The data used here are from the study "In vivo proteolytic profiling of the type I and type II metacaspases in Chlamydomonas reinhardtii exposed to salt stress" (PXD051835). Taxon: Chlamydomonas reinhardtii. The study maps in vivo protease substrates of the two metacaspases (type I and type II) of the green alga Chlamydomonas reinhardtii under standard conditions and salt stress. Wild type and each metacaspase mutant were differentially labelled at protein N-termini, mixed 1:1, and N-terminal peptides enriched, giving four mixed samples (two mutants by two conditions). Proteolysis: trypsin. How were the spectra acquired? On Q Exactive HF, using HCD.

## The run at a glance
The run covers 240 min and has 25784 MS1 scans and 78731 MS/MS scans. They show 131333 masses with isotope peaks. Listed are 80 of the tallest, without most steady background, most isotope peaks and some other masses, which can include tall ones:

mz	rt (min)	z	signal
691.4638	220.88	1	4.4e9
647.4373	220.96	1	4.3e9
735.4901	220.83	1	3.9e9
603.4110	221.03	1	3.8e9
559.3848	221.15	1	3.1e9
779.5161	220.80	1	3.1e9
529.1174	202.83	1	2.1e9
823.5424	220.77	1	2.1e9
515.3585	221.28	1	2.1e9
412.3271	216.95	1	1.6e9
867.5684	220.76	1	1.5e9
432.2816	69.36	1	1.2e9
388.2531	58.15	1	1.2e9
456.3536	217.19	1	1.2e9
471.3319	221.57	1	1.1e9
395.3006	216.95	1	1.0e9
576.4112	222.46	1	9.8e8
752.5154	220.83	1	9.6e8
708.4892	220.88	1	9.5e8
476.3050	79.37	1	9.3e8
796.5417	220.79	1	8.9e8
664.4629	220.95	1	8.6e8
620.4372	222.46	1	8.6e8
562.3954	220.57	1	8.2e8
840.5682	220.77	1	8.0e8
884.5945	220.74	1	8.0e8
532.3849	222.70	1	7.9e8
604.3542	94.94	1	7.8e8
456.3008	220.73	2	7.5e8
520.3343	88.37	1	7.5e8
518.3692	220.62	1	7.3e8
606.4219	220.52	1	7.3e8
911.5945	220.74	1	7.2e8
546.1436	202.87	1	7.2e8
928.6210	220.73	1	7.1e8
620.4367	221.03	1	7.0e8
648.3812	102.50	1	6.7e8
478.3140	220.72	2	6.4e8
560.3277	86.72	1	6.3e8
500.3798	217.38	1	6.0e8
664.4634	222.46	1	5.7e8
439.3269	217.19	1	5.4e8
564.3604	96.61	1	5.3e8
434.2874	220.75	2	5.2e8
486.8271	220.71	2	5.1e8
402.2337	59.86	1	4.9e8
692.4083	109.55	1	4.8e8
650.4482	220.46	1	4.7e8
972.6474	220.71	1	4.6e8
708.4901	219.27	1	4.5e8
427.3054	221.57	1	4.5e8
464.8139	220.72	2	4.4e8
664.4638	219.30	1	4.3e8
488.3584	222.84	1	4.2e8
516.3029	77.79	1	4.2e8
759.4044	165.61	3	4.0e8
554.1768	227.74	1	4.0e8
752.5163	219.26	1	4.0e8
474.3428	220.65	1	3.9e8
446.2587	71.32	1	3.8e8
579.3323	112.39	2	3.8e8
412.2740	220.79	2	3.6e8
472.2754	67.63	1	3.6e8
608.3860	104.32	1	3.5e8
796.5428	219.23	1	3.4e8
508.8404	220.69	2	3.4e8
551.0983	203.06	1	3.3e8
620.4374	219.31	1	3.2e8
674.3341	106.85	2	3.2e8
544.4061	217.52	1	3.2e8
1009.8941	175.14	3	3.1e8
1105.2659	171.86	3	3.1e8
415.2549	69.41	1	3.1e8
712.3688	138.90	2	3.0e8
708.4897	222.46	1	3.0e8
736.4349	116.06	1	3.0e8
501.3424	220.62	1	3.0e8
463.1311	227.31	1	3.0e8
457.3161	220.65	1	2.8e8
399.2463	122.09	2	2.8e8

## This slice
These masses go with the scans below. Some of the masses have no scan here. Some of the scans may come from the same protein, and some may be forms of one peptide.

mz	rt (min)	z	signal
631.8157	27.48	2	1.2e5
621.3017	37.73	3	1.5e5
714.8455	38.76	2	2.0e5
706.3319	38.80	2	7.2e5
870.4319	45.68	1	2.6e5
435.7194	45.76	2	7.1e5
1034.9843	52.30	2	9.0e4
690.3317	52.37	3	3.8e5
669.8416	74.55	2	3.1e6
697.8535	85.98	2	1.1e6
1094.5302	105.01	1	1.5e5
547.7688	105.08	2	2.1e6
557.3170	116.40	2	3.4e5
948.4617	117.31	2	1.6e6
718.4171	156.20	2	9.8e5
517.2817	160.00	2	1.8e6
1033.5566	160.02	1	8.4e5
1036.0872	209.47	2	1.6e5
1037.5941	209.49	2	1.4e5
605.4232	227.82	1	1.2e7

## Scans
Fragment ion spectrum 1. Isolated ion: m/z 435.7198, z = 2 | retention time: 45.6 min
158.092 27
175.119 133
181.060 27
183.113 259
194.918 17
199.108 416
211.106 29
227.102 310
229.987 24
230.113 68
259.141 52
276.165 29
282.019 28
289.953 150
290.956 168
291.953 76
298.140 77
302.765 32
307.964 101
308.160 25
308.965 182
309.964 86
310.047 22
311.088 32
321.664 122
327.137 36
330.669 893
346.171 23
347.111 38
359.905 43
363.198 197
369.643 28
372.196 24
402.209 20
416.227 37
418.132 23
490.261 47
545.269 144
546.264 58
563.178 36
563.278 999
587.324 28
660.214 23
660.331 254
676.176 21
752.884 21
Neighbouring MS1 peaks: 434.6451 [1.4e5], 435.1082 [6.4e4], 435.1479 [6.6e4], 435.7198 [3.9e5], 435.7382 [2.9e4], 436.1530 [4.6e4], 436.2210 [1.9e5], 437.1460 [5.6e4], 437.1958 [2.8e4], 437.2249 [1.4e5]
What each peak is:
563.278 → y5
330.669 → y6 2+
199.108 → int PE-CO
227.102 → int PE
183.113 → a2
660.331 → y6
363.198 → y3
545.269 → y5-H2O
175.119 → y1
321.664 → y6-H2O 2+
298.140 → int PEA
259.141 → y2-NH3
416.227 → y4-H2O
211.106 → b2
276.165 → y2
158.092 → y1-NH3
308.160 → b3
346.171 → y3-NH3
Putative IDs:
* (-17.03)-QVPEASTR (confidence 0.98)
From: starch synthase (CHLRE_06g282000v5, A0A2K3DPQ2)

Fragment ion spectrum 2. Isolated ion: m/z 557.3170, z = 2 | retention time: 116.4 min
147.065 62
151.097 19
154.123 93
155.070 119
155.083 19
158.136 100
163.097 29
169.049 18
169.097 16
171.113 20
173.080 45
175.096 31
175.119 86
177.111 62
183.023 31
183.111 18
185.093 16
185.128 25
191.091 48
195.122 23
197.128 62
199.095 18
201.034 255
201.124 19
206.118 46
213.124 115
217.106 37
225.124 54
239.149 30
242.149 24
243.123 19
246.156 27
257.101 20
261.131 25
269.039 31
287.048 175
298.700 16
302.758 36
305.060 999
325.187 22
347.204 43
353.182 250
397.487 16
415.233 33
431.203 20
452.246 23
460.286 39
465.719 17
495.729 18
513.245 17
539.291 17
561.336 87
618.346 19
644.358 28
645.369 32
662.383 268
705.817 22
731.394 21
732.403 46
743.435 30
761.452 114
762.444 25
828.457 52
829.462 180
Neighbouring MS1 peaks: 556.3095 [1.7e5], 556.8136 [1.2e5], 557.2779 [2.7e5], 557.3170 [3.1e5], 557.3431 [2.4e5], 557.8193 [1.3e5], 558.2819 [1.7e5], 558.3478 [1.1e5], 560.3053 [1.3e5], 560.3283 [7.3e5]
What each peak is:
662.383 → y6
353.182 → b3
761.452 → y7
561.336 → y5
175.119 → y1
197.128 → a2
225.124 → b2
347.204 → y3
460.286 → y4
743.435 → y7-H2O
246.156 → y2
452.246 → b4
325.187 → a3
Putative IDs:
* (-17.03)-QLQVTTLTAR (confidence 0.99)
From: Methyltransferase domain-containing protein (CHLRE_02g102100v5, A0A2K3E2E6)

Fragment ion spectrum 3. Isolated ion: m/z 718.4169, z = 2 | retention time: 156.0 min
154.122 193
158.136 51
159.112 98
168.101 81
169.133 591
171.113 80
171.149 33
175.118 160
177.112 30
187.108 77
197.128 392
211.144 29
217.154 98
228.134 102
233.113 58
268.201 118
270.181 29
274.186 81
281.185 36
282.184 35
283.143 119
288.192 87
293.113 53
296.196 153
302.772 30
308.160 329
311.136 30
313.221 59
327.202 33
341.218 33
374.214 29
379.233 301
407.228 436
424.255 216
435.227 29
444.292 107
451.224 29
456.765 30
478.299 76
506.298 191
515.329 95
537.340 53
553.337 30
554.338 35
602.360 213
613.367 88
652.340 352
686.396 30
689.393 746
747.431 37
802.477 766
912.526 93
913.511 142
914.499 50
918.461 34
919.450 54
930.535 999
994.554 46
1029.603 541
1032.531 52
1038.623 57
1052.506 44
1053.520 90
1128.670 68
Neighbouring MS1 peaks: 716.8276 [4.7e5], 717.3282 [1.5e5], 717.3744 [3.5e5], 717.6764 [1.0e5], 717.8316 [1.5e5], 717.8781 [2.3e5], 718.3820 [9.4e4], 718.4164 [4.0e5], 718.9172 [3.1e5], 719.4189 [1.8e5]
What each peak is:
930.535 → y9
802.477 → y8
689.393 → y7
169.133 → int VP-CO
1029.603 → y10
407.228 → b4
197.128 → int VP
308.160 → b3
379.233 → a4
424.255 → int PVVQ
602.360 → y6
506.298 → b5
175.118 → y1
296.196 → int VPV
913.511 → y9-NH3
444.292 → y4
228.134 → int VQ
515.329 → y5
912.526 → y9-H2O
613.367 → y12 2+
274.186 → y2
171.113 → int GI
478.299 → a5
1128.670 → y11
537.340 → int PVVQL
1032.531 → b11-NH3
747.431 → b7
341.218 → int VQL
327.202 → int VVQ
456.765 → y9-H2O 2+
270.181 → int GIV
Putative IDs:
* (-17.03)-QVPVVQLSSAGIVR (confidence 0.99)
From: COP-II coat subunit (CHLRE_02g091150v5, A0A2K3E191)

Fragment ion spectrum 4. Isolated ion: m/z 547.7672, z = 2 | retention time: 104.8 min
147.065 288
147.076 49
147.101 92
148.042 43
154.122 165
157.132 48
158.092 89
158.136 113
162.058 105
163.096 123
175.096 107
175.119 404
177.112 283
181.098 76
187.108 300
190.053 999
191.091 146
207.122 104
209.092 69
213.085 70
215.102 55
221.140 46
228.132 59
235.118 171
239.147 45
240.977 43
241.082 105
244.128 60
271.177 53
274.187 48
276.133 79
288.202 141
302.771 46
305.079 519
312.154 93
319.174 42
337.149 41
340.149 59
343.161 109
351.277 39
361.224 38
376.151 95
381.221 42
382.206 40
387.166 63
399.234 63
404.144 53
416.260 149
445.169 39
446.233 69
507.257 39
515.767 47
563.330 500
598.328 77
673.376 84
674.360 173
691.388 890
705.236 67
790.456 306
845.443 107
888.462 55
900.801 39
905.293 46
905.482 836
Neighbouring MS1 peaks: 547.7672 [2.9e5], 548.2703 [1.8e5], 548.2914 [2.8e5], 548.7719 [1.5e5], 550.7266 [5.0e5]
What each peak is:
190.053 → b1
691.388 → y5
905.482 → y7
305.079 → b2
563.330 → y4
175.119 → y1
790.456 → y6
187.108 → int DV-CO
674.360 → y5-NH3
416.260 → y3
288.202 → y2
343.161 → int DVQ
162.058 → a1
241.082 → b2-CH4SO
376.151 → a3
158.092 → y1-NH3
276.133 → int QF
399.234 → y3-NH3
340.149 → b3-CH4SO
228.132 → int VQ
888.462 → y7-NH3
215.102 → int DV
404.144 → b3
271.177 → y2-NH3
515.767 → prec-CH4SO 2+
Putative IDs:
* (+42.01)-M(+15.99)DVQFQIR (confidence 0.99)
From: RNA-polymerase II-associated protein 3-like C-terminal domain-containing protein (CHLRE_02g084900v5, A0A2K3E0W1)

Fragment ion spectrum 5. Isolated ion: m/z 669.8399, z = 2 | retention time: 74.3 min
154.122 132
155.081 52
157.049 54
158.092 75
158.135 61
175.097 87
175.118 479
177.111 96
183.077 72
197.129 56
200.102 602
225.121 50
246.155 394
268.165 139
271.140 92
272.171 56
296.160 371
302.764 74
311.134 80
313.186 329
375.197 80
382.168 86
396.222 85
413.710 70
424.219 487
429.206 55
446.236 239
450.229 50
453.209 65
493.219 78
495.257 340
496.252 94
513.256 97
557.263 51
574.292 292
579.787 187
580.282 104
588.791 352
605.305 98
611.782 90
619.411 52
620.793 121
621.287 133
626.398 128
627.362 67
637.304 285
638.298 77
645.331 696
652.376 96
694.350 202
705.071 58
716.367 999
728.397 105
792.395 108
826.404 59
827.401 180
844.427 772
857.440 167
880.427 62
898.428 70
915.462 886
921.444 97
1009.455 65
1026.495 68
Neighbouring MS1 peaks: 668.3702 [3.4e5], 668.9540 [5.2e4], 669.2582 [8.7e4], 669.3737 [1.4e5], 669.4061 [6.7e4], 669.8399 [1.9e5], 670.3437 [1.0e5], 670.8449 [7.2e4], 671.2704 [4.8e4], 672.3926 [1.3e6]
What each peak is:
716.367 → y7
915.462 → y9
844.427 → y8
645.331 → y6
200.102 → int AQ
424.219 → b4
175.118 → y1
246.155 → y2
296.160 → b3
495.257 → b5
313.186 → int LAQ
574.292 → y5
446.236 → y4
694.350 → b7
827.401 → y8-NH3
268.165 → a3
605.305 → b6-H2O
513.256 → y10-H2O 2+
271.140 → int AQA
396.222 → a4
375.197 → y3
158.092 → y1-NH3
413.710 → y8-H2O 2+
898.428 → y9-NH3
1026.495 → y10-NH3
197.129 → a2
429.206 → y4-NH3
557.263 → y5-NH3
225.121 → b2
Putative IDs:
* (-17.03)-QLAQAQAAQAEAR (confidence 0.99)
From: GrpE protein homolog (CHLRE_14g632000v5, A0A2K3CYR7)

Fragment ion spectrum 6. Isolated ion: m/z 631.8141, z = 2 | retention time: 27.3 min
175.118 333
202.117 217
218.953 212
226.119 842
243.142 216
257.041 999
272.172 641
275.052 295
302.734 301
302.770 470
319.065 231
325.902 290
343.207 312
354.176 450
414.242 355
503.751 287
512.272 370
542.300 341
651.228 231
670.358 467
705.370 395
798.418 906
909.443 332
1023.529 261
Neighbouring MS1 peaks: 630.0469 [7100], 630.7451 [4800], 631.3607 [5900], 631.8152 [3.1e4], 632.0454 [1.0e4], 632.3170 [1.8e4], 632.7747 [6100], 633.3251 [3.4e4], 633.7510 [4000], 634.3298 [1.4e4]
What each peak is:
798.418 → y7
226.119 → int QP
272.172 → y2
670.358 → y6
354.176 → int QPQ
512.272 → y9 2+
414.242 → y4
542.300 → y5
175.118 → y1
909.443 → y8-NH3
343.207 → y3
503.751 → y9-NH3 2+
1023.529 → y9
Putative IDs:
* (-17.03)-QQPQQQQAAPR (confidence 0.99)
From: Uncharacterized protein (CHLRE_08g358567v5, A0A2K3DGB4)

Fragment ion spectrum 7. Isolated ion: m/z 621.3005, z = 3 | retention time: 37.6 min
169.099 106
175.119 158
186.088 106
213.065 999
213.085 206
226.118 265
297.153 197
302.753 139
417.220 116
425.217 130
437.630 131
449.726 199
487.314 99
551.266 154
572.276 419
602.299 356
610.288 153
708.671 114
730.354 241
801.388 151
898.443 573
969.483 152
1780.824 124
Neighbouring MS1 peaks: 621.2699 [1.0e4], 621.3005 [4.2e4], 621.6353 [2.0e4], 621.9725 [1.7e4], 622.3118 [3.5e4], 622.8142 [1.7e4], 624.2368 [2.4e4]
What each peak is:
898.443 → y9
602.299 → y6
226.118 → int PQ
730.354 → y7
213.085 → b2
449.726 → y9 2+
297.153 → int APQ
175.119 → y1
610.288 → int PQAQGQ
969.483 → y10
801.388 → y8
417.220 → y4
186.088 → int QG
Putative IDs:
* (-17.03)-QTAPQAQGQAPAQGQGQGR (confidence 0.90)
From: GrpE protein homolog (CHLRE_14g632000v5, A0A2K3CYR7)

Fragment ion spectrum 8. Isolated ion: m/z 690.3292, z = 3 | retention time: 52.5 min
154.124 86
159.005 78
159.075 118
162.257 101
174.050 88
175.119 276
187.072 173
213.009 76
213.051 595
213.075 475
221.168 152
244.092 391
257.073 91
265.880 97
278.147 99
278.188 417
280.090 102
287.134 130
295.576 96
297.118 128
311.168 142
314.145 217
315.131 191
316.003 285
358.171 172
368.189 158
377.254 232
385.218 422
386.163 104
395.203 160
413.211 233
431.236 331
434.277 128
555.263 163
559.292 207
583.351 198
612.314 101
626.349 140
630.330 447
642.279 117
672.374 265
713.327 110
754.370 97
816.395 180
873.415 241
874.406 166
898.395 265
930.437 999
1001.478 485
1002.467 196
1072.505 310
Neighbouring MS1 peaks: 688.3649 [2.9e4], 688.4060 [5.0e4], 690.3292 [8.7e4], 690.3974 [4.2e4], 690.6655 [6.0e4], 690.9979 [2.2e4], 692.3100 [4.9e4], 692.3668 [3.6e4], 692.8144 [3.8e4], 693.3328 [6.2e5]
What each peak is:
930.437 → y10
1001.478 → y11
630.330 → y6
244.092 → b3
431.236 → y4
1072.505 → y12
175.119 → y1
898.395 → b13
873.415 → y9
314.145 → int QGQ
559.292 → y5
315.131 → b4
816.395 → y8
187.072 → b2
358.171 → a5
287.134 → a4
297.118 → b4-H2O
159.075 → a2
642.279 → b9
713.327 → b10
386.163 → b5
Putative IDs:
* DAGAAGGAAAAGGVAAGGGEAQGQAR (confidence 0.99)
From: CRM domain-containing protein (CHLRE_14g630301v5, A0A2K3CYN2)

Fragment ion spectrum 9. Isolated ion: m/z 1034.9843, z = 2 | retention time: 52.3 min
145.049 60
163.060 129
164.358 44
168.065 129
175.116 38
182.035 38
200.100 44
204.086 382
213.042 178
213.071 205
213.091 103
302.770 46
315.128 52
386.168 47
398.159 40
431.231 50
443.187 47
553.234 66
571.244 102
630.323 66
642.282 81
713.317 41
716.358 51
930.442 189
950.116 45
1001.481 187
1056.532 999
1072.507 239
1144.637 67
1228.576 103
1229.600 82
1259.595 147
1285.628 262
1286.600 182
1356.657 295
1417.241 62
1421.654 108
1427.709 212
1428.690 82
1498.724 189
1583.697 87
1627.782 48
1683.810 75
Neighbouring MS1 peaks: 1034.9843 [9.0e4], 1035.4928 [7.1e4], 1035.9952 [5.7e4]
The same neutral mass as scan 8, at another charge and at about the same time. Recurring here: that scan's b9, b10, y1, y4, y6, y10, y11 and y12.
What each peak is:
1356.657 → y16
1285.628 → y15
1072.507 → y12
1427.709 → y17
930.442 → y10
1498.724 → y18
1001.481 → y11
1421.654 → b20-H2O
571.244 → b8
642.282 → b9
1683.810 → y21
553.234 → b8-H2O
630.323 → y6
315.128 → b4
431.231 → y4
443.187 → b6
386.168 → b5
200.100 → int AQ
713.317 → b10
175.116 → y1
Putative IDs:
* DAGAAGGAAAAGGVAAGGGEAQGQAR (confidence 0.99)
From: CRM domain-containing protein (CHLRE_14g630301v5, A0A2K3CYN2)

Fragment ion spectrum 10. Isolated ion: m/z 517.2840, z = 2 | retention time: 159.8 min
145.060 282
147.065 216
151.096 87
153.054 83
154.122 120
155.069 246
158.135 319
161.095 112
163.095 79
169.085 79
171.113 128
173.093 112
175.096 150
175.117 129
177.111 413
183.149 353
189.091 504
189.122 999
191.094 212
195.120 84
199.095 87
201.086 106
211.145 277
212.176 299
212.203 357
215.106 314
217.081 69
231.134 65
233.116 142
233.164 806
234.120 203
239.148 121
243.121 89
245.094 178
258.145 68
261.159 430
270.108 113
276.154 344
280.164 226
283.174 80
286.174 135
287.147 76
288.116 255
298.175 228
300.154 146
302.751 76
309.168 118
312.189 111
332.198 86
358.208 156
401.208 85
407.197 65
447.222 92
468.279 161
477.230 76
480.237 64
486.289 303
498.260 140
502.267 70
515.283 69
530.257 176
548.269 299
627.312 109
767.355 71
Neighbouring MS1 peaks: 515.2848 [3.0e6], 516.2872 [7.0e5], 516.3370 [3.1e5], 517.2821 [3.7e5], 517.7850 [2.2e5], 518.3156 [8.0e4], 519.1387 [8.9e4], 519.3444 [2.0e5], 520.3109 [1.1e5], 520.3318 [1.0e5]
What each peak is:
189.122 → y2
233.164 → a2
261.159 → b2
276.154 → y3
486.289 → y5
548.269 → b5
288.116 → int ADT
298.175 → int PLS
280.164 → int PLS-H2O
530.257 → b5-H2O
468.279 → y5-H2O
300.154 → int LAD
171.113 → y2-H2O
270.108 → int ADT-H2O
312.189 → int TPL
627.312 → b6-H2O
447.222 → b4
332.198 → b3
258.145 → y3-H2O
Putative IDs:
* FLADTPLSGL (confidence 0.99)
From: Carboxypeptidase (CHLRE_17g746597v5, A0A2K3CS44)

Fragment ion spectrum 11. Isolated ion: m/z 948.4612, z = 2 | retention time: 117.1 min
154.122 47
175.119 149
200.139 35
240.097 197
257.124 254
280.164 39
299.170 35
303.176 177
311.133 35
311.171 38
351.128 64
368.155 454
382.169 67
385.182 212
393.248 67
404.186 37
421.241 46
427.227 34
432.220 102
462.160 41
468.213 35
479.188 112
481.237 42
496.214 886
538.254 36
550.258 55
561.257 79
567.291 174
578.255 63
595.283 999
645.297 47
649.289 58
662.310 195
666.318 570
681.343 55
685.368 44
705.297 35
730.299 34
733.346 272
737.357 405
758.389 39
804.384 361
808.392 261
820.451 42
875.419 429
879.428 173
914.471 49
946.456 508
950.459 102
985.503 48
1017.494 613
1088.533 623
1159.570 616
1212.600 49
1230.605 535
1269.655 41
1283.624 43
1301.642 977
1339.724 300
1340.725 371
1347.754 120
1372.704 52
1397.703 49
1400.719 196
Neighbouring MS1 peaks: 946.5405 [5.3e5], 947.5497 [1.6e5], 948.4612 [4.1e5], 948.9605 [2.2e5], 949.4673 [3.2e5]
What each peak is:
595.283 → b5
1301.642 → y14
496.214 → b4
1088.533 → y11
1159.570 → y12
1017.494 → y10
666.318 → b6
1230.605 → y13
946.456 → y9
368.155 → b3
875.419 → y8
737.357 → b7
804.384 → y7
733.346 → y6
808.392 → b8
257.124 → int QQ
385.182 → int QQQ
240.097 → b2
1400.719 → y15
662.310 → y5
303.176 → y2
567.291 → a5
879.428 → b9
175.119 → y1
479.188 → b4-NH3
432.220 → y3
950.459 → b10
561.257 → y4
351.128 → b3-NH3
578.255 → b5-NH3
649.289 → b6-NH3
1212.600 → y13-H2O
1283.624 → y14-H2O
299.170 → int QVA
427.227 → int QQVA
Putative IDs:
* (-17.03)-QQQQVAAAAAAAAATEEQR (confidence 0.99)
From: GrpE protein homolog (CHLRE_14g632000v5, A0A2K3CYR7)

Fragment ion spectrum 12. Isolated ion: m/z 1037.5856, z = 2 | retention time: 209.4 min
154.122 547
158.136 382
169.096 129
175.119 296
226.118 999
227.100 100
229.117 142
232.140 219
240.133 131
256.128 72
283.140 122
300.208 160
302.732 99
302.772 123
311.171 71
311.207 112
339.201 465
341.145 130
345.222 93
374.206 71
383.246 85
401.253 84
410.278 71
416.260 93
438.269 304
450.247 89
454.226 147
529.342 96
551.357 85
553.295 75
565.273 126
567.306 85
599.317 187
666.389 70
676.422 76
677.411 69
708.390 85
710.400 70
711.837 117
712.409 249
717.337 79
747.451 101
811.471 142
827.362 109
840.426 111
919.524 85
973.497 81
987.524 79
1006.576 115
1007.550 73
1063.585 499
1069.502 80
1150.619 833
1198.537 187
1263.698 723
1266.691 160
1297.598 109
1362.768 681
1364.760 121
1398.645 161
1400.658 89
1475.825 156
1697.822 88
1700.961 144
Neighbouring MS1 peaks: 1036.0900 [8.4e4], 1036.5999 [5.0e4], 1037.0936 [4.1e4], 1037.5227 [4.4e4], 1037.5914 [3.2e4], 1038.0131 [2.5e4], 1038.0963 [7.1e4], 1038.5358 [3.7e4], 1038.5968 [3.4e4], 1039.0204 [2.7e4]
What each peak is:
1150.619 → y12
1263.698 → y13
1362.768 → y14
1063.585 → y11
339.201 → int PQI
438.269 → int PQIV
175.119 → y1
232.140 → y2
454.226 → int LDPQ
1700.961 → y17
341.145 → int DPQ
1006.576 → y10
747.451 → y7
529.342 → y5
345.222 → y3
416.260 → y4
567.306 → y12-NH3 2+
919.524 → y9
551.357 → int PQIVI
Putative IDs:
* AALDPQIVISGSTAAFLAIGR at M+3 (confidence 0.99)
From: Photosystem I reaction center subunit V, chloroplastic (PSAG, P14224)

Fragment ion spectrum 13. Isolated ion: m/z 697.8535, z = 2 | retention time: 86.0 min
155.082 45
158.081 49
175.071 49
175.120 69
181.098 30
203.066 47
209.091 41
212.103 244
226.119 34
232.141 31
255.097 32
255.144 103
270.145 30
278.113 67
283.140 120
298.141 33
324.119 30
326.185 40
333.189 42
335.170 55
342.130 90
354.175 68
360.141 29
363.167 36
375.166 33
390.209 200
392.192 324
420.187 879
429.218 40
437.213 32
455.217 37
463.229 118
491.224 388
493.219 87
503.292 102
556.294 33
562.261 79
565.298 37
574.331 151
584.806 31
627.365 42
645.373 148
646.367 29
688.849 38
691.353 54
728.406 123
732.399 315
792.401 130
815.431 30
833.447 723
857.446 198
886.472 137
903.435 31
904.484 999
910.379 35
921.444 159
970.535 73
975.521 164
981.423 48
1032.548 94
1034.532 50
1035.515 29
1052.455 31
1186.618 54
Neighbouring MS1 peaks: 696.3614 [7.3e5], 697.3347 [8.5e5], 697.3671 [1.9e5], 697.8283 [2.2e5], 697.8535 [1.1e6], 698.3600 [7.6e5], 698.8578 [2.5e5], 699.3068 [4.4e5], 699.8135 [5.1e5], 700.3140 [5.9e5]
What each peak is:
904.484 → y10
420.187 → b5
833.447 → y9
491.224 → b6
392.192 → a5
732.399 → y8
212.103 → int GPG
390.209 → y4
975.521 → y11
574.331 → y6
645.373 → y7
886.472 → y10-H2O
283.140 → int GPGA
463.229 → a6
503.292 → y5
1032.548 → y12
562.261 → b7
175.120 → y1
335.170 → a4
1186.618 → y14
155.082 → int PG
333.189 → y3
209.091 → b2
688.849 → prec-H2O 2+
565.298 → y13 2+
363.167 → b4
226.119 → int PGA
556.294 → y13-H2O 2+
584.806 → y14-H2O 2+
181.098 → a2
815.431 → y9-H2O
Putative IDs:
* (-17.03)-QPGPGAATSAALGGTR (confidence 0.99)
From: ENTH domain-containing protein (CHLRE_09g393136v5, A0A2K3DEC1)

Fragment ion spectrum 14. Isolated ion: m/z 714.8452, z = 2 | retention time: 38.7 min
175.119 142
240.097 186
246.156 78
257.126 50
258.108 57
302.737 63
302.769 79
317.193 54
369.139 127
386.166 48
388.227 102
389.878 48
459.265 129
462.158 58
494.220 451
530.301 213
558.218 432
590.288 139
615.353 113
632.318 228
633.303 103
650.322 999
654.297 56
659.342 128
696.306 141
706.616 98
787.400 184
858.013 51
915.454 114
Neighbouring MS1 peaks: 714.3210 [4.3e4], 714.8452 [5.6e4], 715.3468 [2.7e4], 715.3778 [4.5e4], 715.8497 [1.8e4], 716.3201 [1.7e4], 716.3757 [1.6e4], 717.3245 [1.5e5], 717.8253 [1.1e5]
What each peak is:
530.301 → y6
240.097 → b2-NH3
787.400 → y8
175.119 → y1
459.265 → y5
659.342 → y7
369.139 → b3-NH3
915.454 → y9
388.227 → y4
246.156 → y2
317.193 → y3
257.126 → b2
386.166 → b3
Putative IDs:
* QQEQQQEAAAAAR (confidence 0.99)
From: GrpE protein homolog (CHLRE_14g632000v5, A0A2K3CYR7)

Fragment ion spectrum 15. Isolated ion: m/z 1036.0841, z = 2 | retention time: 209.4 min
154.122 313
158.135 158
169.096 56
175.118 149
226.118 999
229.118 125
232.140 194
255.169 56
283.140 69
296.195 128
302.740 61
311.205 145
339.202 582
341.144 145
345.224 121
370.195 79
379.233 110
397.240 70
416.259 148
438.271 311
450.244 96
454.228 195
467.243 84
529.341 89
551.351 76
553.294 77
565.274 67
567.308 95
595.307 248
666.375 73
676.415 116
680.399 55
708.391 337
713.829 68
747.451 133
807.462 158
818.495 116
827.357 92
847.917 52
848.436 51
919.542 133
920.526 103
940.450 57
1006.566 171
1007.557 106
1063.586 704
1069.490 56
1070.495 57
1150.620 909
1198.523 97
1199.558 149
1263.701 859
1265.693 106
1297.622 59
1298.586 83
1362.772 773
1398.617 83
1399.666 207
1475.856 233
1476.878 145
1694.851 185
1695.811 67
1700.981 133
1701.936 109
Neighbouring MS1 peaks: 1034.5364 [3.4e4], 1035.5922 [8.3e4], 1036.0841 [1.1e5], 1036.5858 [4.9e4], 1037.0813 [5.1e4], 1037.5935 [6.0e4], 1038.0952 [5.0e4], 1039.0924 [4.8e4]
What each peak is:
226.118 → int PQ
1150.620 → y12
1263.701 → y13
1362.772 → y14
1063.586 → y11
339.202 → int PQI
438.271 → int PQIV
1475.856 → y15
454.228 → int LDPQ
232.140 → y2
1006.566 → y10
175.118 → y1
416.259 → y4
341.144 → int DPQ
747.451 → y7
1700.981 → y17
919.542 → y9
229.118 → int LD
345.224 → y3
676.415 → y6
818.495 → y8
529.341 → y5
551.351 → int PQIVI
Putative IDs:
* AALDPQIVISGSTAAFLAIGR (confidence 0.99)
From: Photosystem I reaction center subunit V, chloroplastic (PSAG, P14224)

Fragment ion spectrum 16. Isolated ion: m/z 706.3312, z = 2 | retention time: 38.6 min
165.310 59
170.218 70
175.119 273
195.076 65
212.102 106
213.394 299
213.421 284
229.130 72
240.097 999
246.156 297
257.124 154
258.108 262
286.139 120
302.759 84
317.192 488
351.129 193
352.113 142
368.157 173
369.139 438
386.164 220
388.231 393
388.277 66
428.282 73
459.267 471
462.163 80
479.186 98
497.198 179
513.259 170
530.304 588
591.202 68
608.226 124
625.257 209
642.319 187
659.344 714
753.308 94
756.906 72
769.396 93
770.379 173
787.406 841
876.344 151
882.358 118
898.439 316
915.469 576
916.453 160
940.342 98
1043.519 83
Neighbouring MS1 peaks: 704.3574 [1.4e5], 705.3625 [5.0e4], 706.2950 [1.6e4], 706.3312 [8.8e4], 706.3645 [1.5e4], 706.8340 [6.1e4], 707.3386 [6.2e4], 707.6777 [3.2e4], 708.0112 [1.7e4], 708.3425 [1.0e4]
Compared with scan 14, this peptide measures about 17.03 Da lighter. Recurring here: scan 14's y2, y3, y4, y5, y6, y7, y8 and y9. Moved by the same mass: scan 14's b2 to 240.097, b3 to 369.139.
What each peak is:
240.097 → b2
787.406 → y8
659.344 → y7
530.304 → y6
915.469 → y9
317.192 → y3
459.267 → y5
369.139 → b3
388.231 → y4
898.439 → y9-NH3
246.156 → y2
175.119 → y1
258.108 → int QE
386.164 → int QEQ
625.257 → b5
351.129 → b3-H2O
642.319 → y7-NH3
497.198 → b4
770.379 → y8-NH3
368.157 → int QEQ-H2O
513.259 → y10-H2O 2+
257.124 → int QQ
352.113 → b3-NH3
608.226 → b5-NH3
882.358 → b7
212.102 → a2
479.186 → b4-H2O
753.308 → b6
769.396 → y8-H2O
1043.519 → y10
229.130 → y2-NH3
Putative IDs:
* (-17.03)-QQEQQQEAAAAAR (confidence 0.99)
From: GrpE protein homolog (CHLRE_14g632000v5, A0A2K3CYR7)

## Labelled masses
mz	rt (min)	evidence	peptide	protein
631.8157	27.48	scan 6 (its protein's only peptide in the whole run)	(-17.03)-QQPQQQQAAPR	Uncharacterized protein (A0A2K3DGB4) (rests on one peptide)
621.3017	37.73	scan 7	(-17.03)-QTAPQAQGQAPAQGQGQGR	GrpE protein homolog (A0A2K3CYR7)
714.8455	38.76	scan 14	QQEQQQEAAAAAR	GrpE protein homolog (A0A2K3CYR7)
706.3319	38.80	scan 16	(-17.03)-QQEQQQEAAAAAR	GrpE protein homolog (A0A2K3CYR7)
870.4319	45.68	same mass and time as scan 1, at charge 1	(-17.03)-QVPEASTR	starch synthase (A0A2K3DPQ2)
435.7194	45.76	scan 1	(-17.03)-QVPEASTR	starch synthase (A0A2K3DPQ2)
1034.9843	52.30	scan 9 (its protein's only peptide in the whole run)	DAGAAGGAAAAGGVAAGGGEAQGQAR	CRM domain-containing protein (A0A2K3CYN2) (rests on one peptide)
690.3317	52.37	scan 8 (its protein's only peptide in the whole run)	DAGAAGGAAAAGGVAAGGGEAQGQAR	CRM domain-containing protein (A0A2K3CYN2) (rests on one peptide)
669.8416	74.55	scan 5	(-17.03)-QLAQAQAAQAEAR	GrpE protein homolog (A0A2K3CYR7)
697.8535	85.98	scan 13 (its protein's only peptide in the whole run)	(-17.03)-QPGPGAATSAALGGTR	ENTH domain-containing protein (A0A2K3DEC1) (rests on one peptide)
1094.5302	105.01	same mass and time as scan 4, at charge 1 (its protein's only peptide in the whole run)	(+42.01)-M(+15.99)DVQFQIR	RNA-polymerase II-associated protein 3-like C-terminal domain-containing protein (A0A2K3E0W1) (rests on one peptide)
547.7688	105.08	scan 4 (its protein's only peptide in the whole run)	(+42.01)-M(+15.99)DVQFQIR	RNA-polymerase II-associated protein 3-like C-terminal domain-containing protein (A0A2K3E0W1) (rests on one peptide)
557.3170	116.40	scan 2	(-17.03)-QLQVTTLTAR	Methyltransferase domain-containing protein (A0A2K3E2E6)
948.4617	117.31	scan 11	(-17.03)-QQQQVAAAAAAAAATEEQR	GrpE protein homolog (A0A2K3CYR7)
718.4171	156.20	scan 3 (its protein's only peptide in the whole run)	(-17.03)-QVPVVQLSSAGIVR	COP-II coat subunit (A0A2K3E191) (rests on one peptide)
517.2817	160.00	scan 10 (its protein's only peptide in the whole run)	FLADTPLSGL	Carboxypeptidase (A0A2K3CS44) (rests on one peptide)
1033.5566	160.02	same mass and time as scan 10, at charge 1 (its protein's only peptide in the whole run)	FLADTPLSGL	Carboxypeptidase (A0A2K3CS44) (rests on one peptide)
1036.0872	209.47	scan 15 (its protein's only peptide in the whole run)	AALDPQIVISGSTAAFLAIGR	PSAG (rests on one peptide)
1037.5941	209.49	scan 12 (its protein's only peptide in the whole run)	AALDPQIVISGSTAAFLAIGR at M+3	PSAG (rests on one peptide)
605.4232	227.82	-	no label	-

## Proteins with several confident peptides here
- Scans 5, 7, 11, 14 and 16: 4 peptides of GrpE protein homolog (CHLRE_14g632000v5, A0A2K3CYR7). These scans cover residues 146-158, 264-282, 473-491 and 600-612 of its 1442 residues.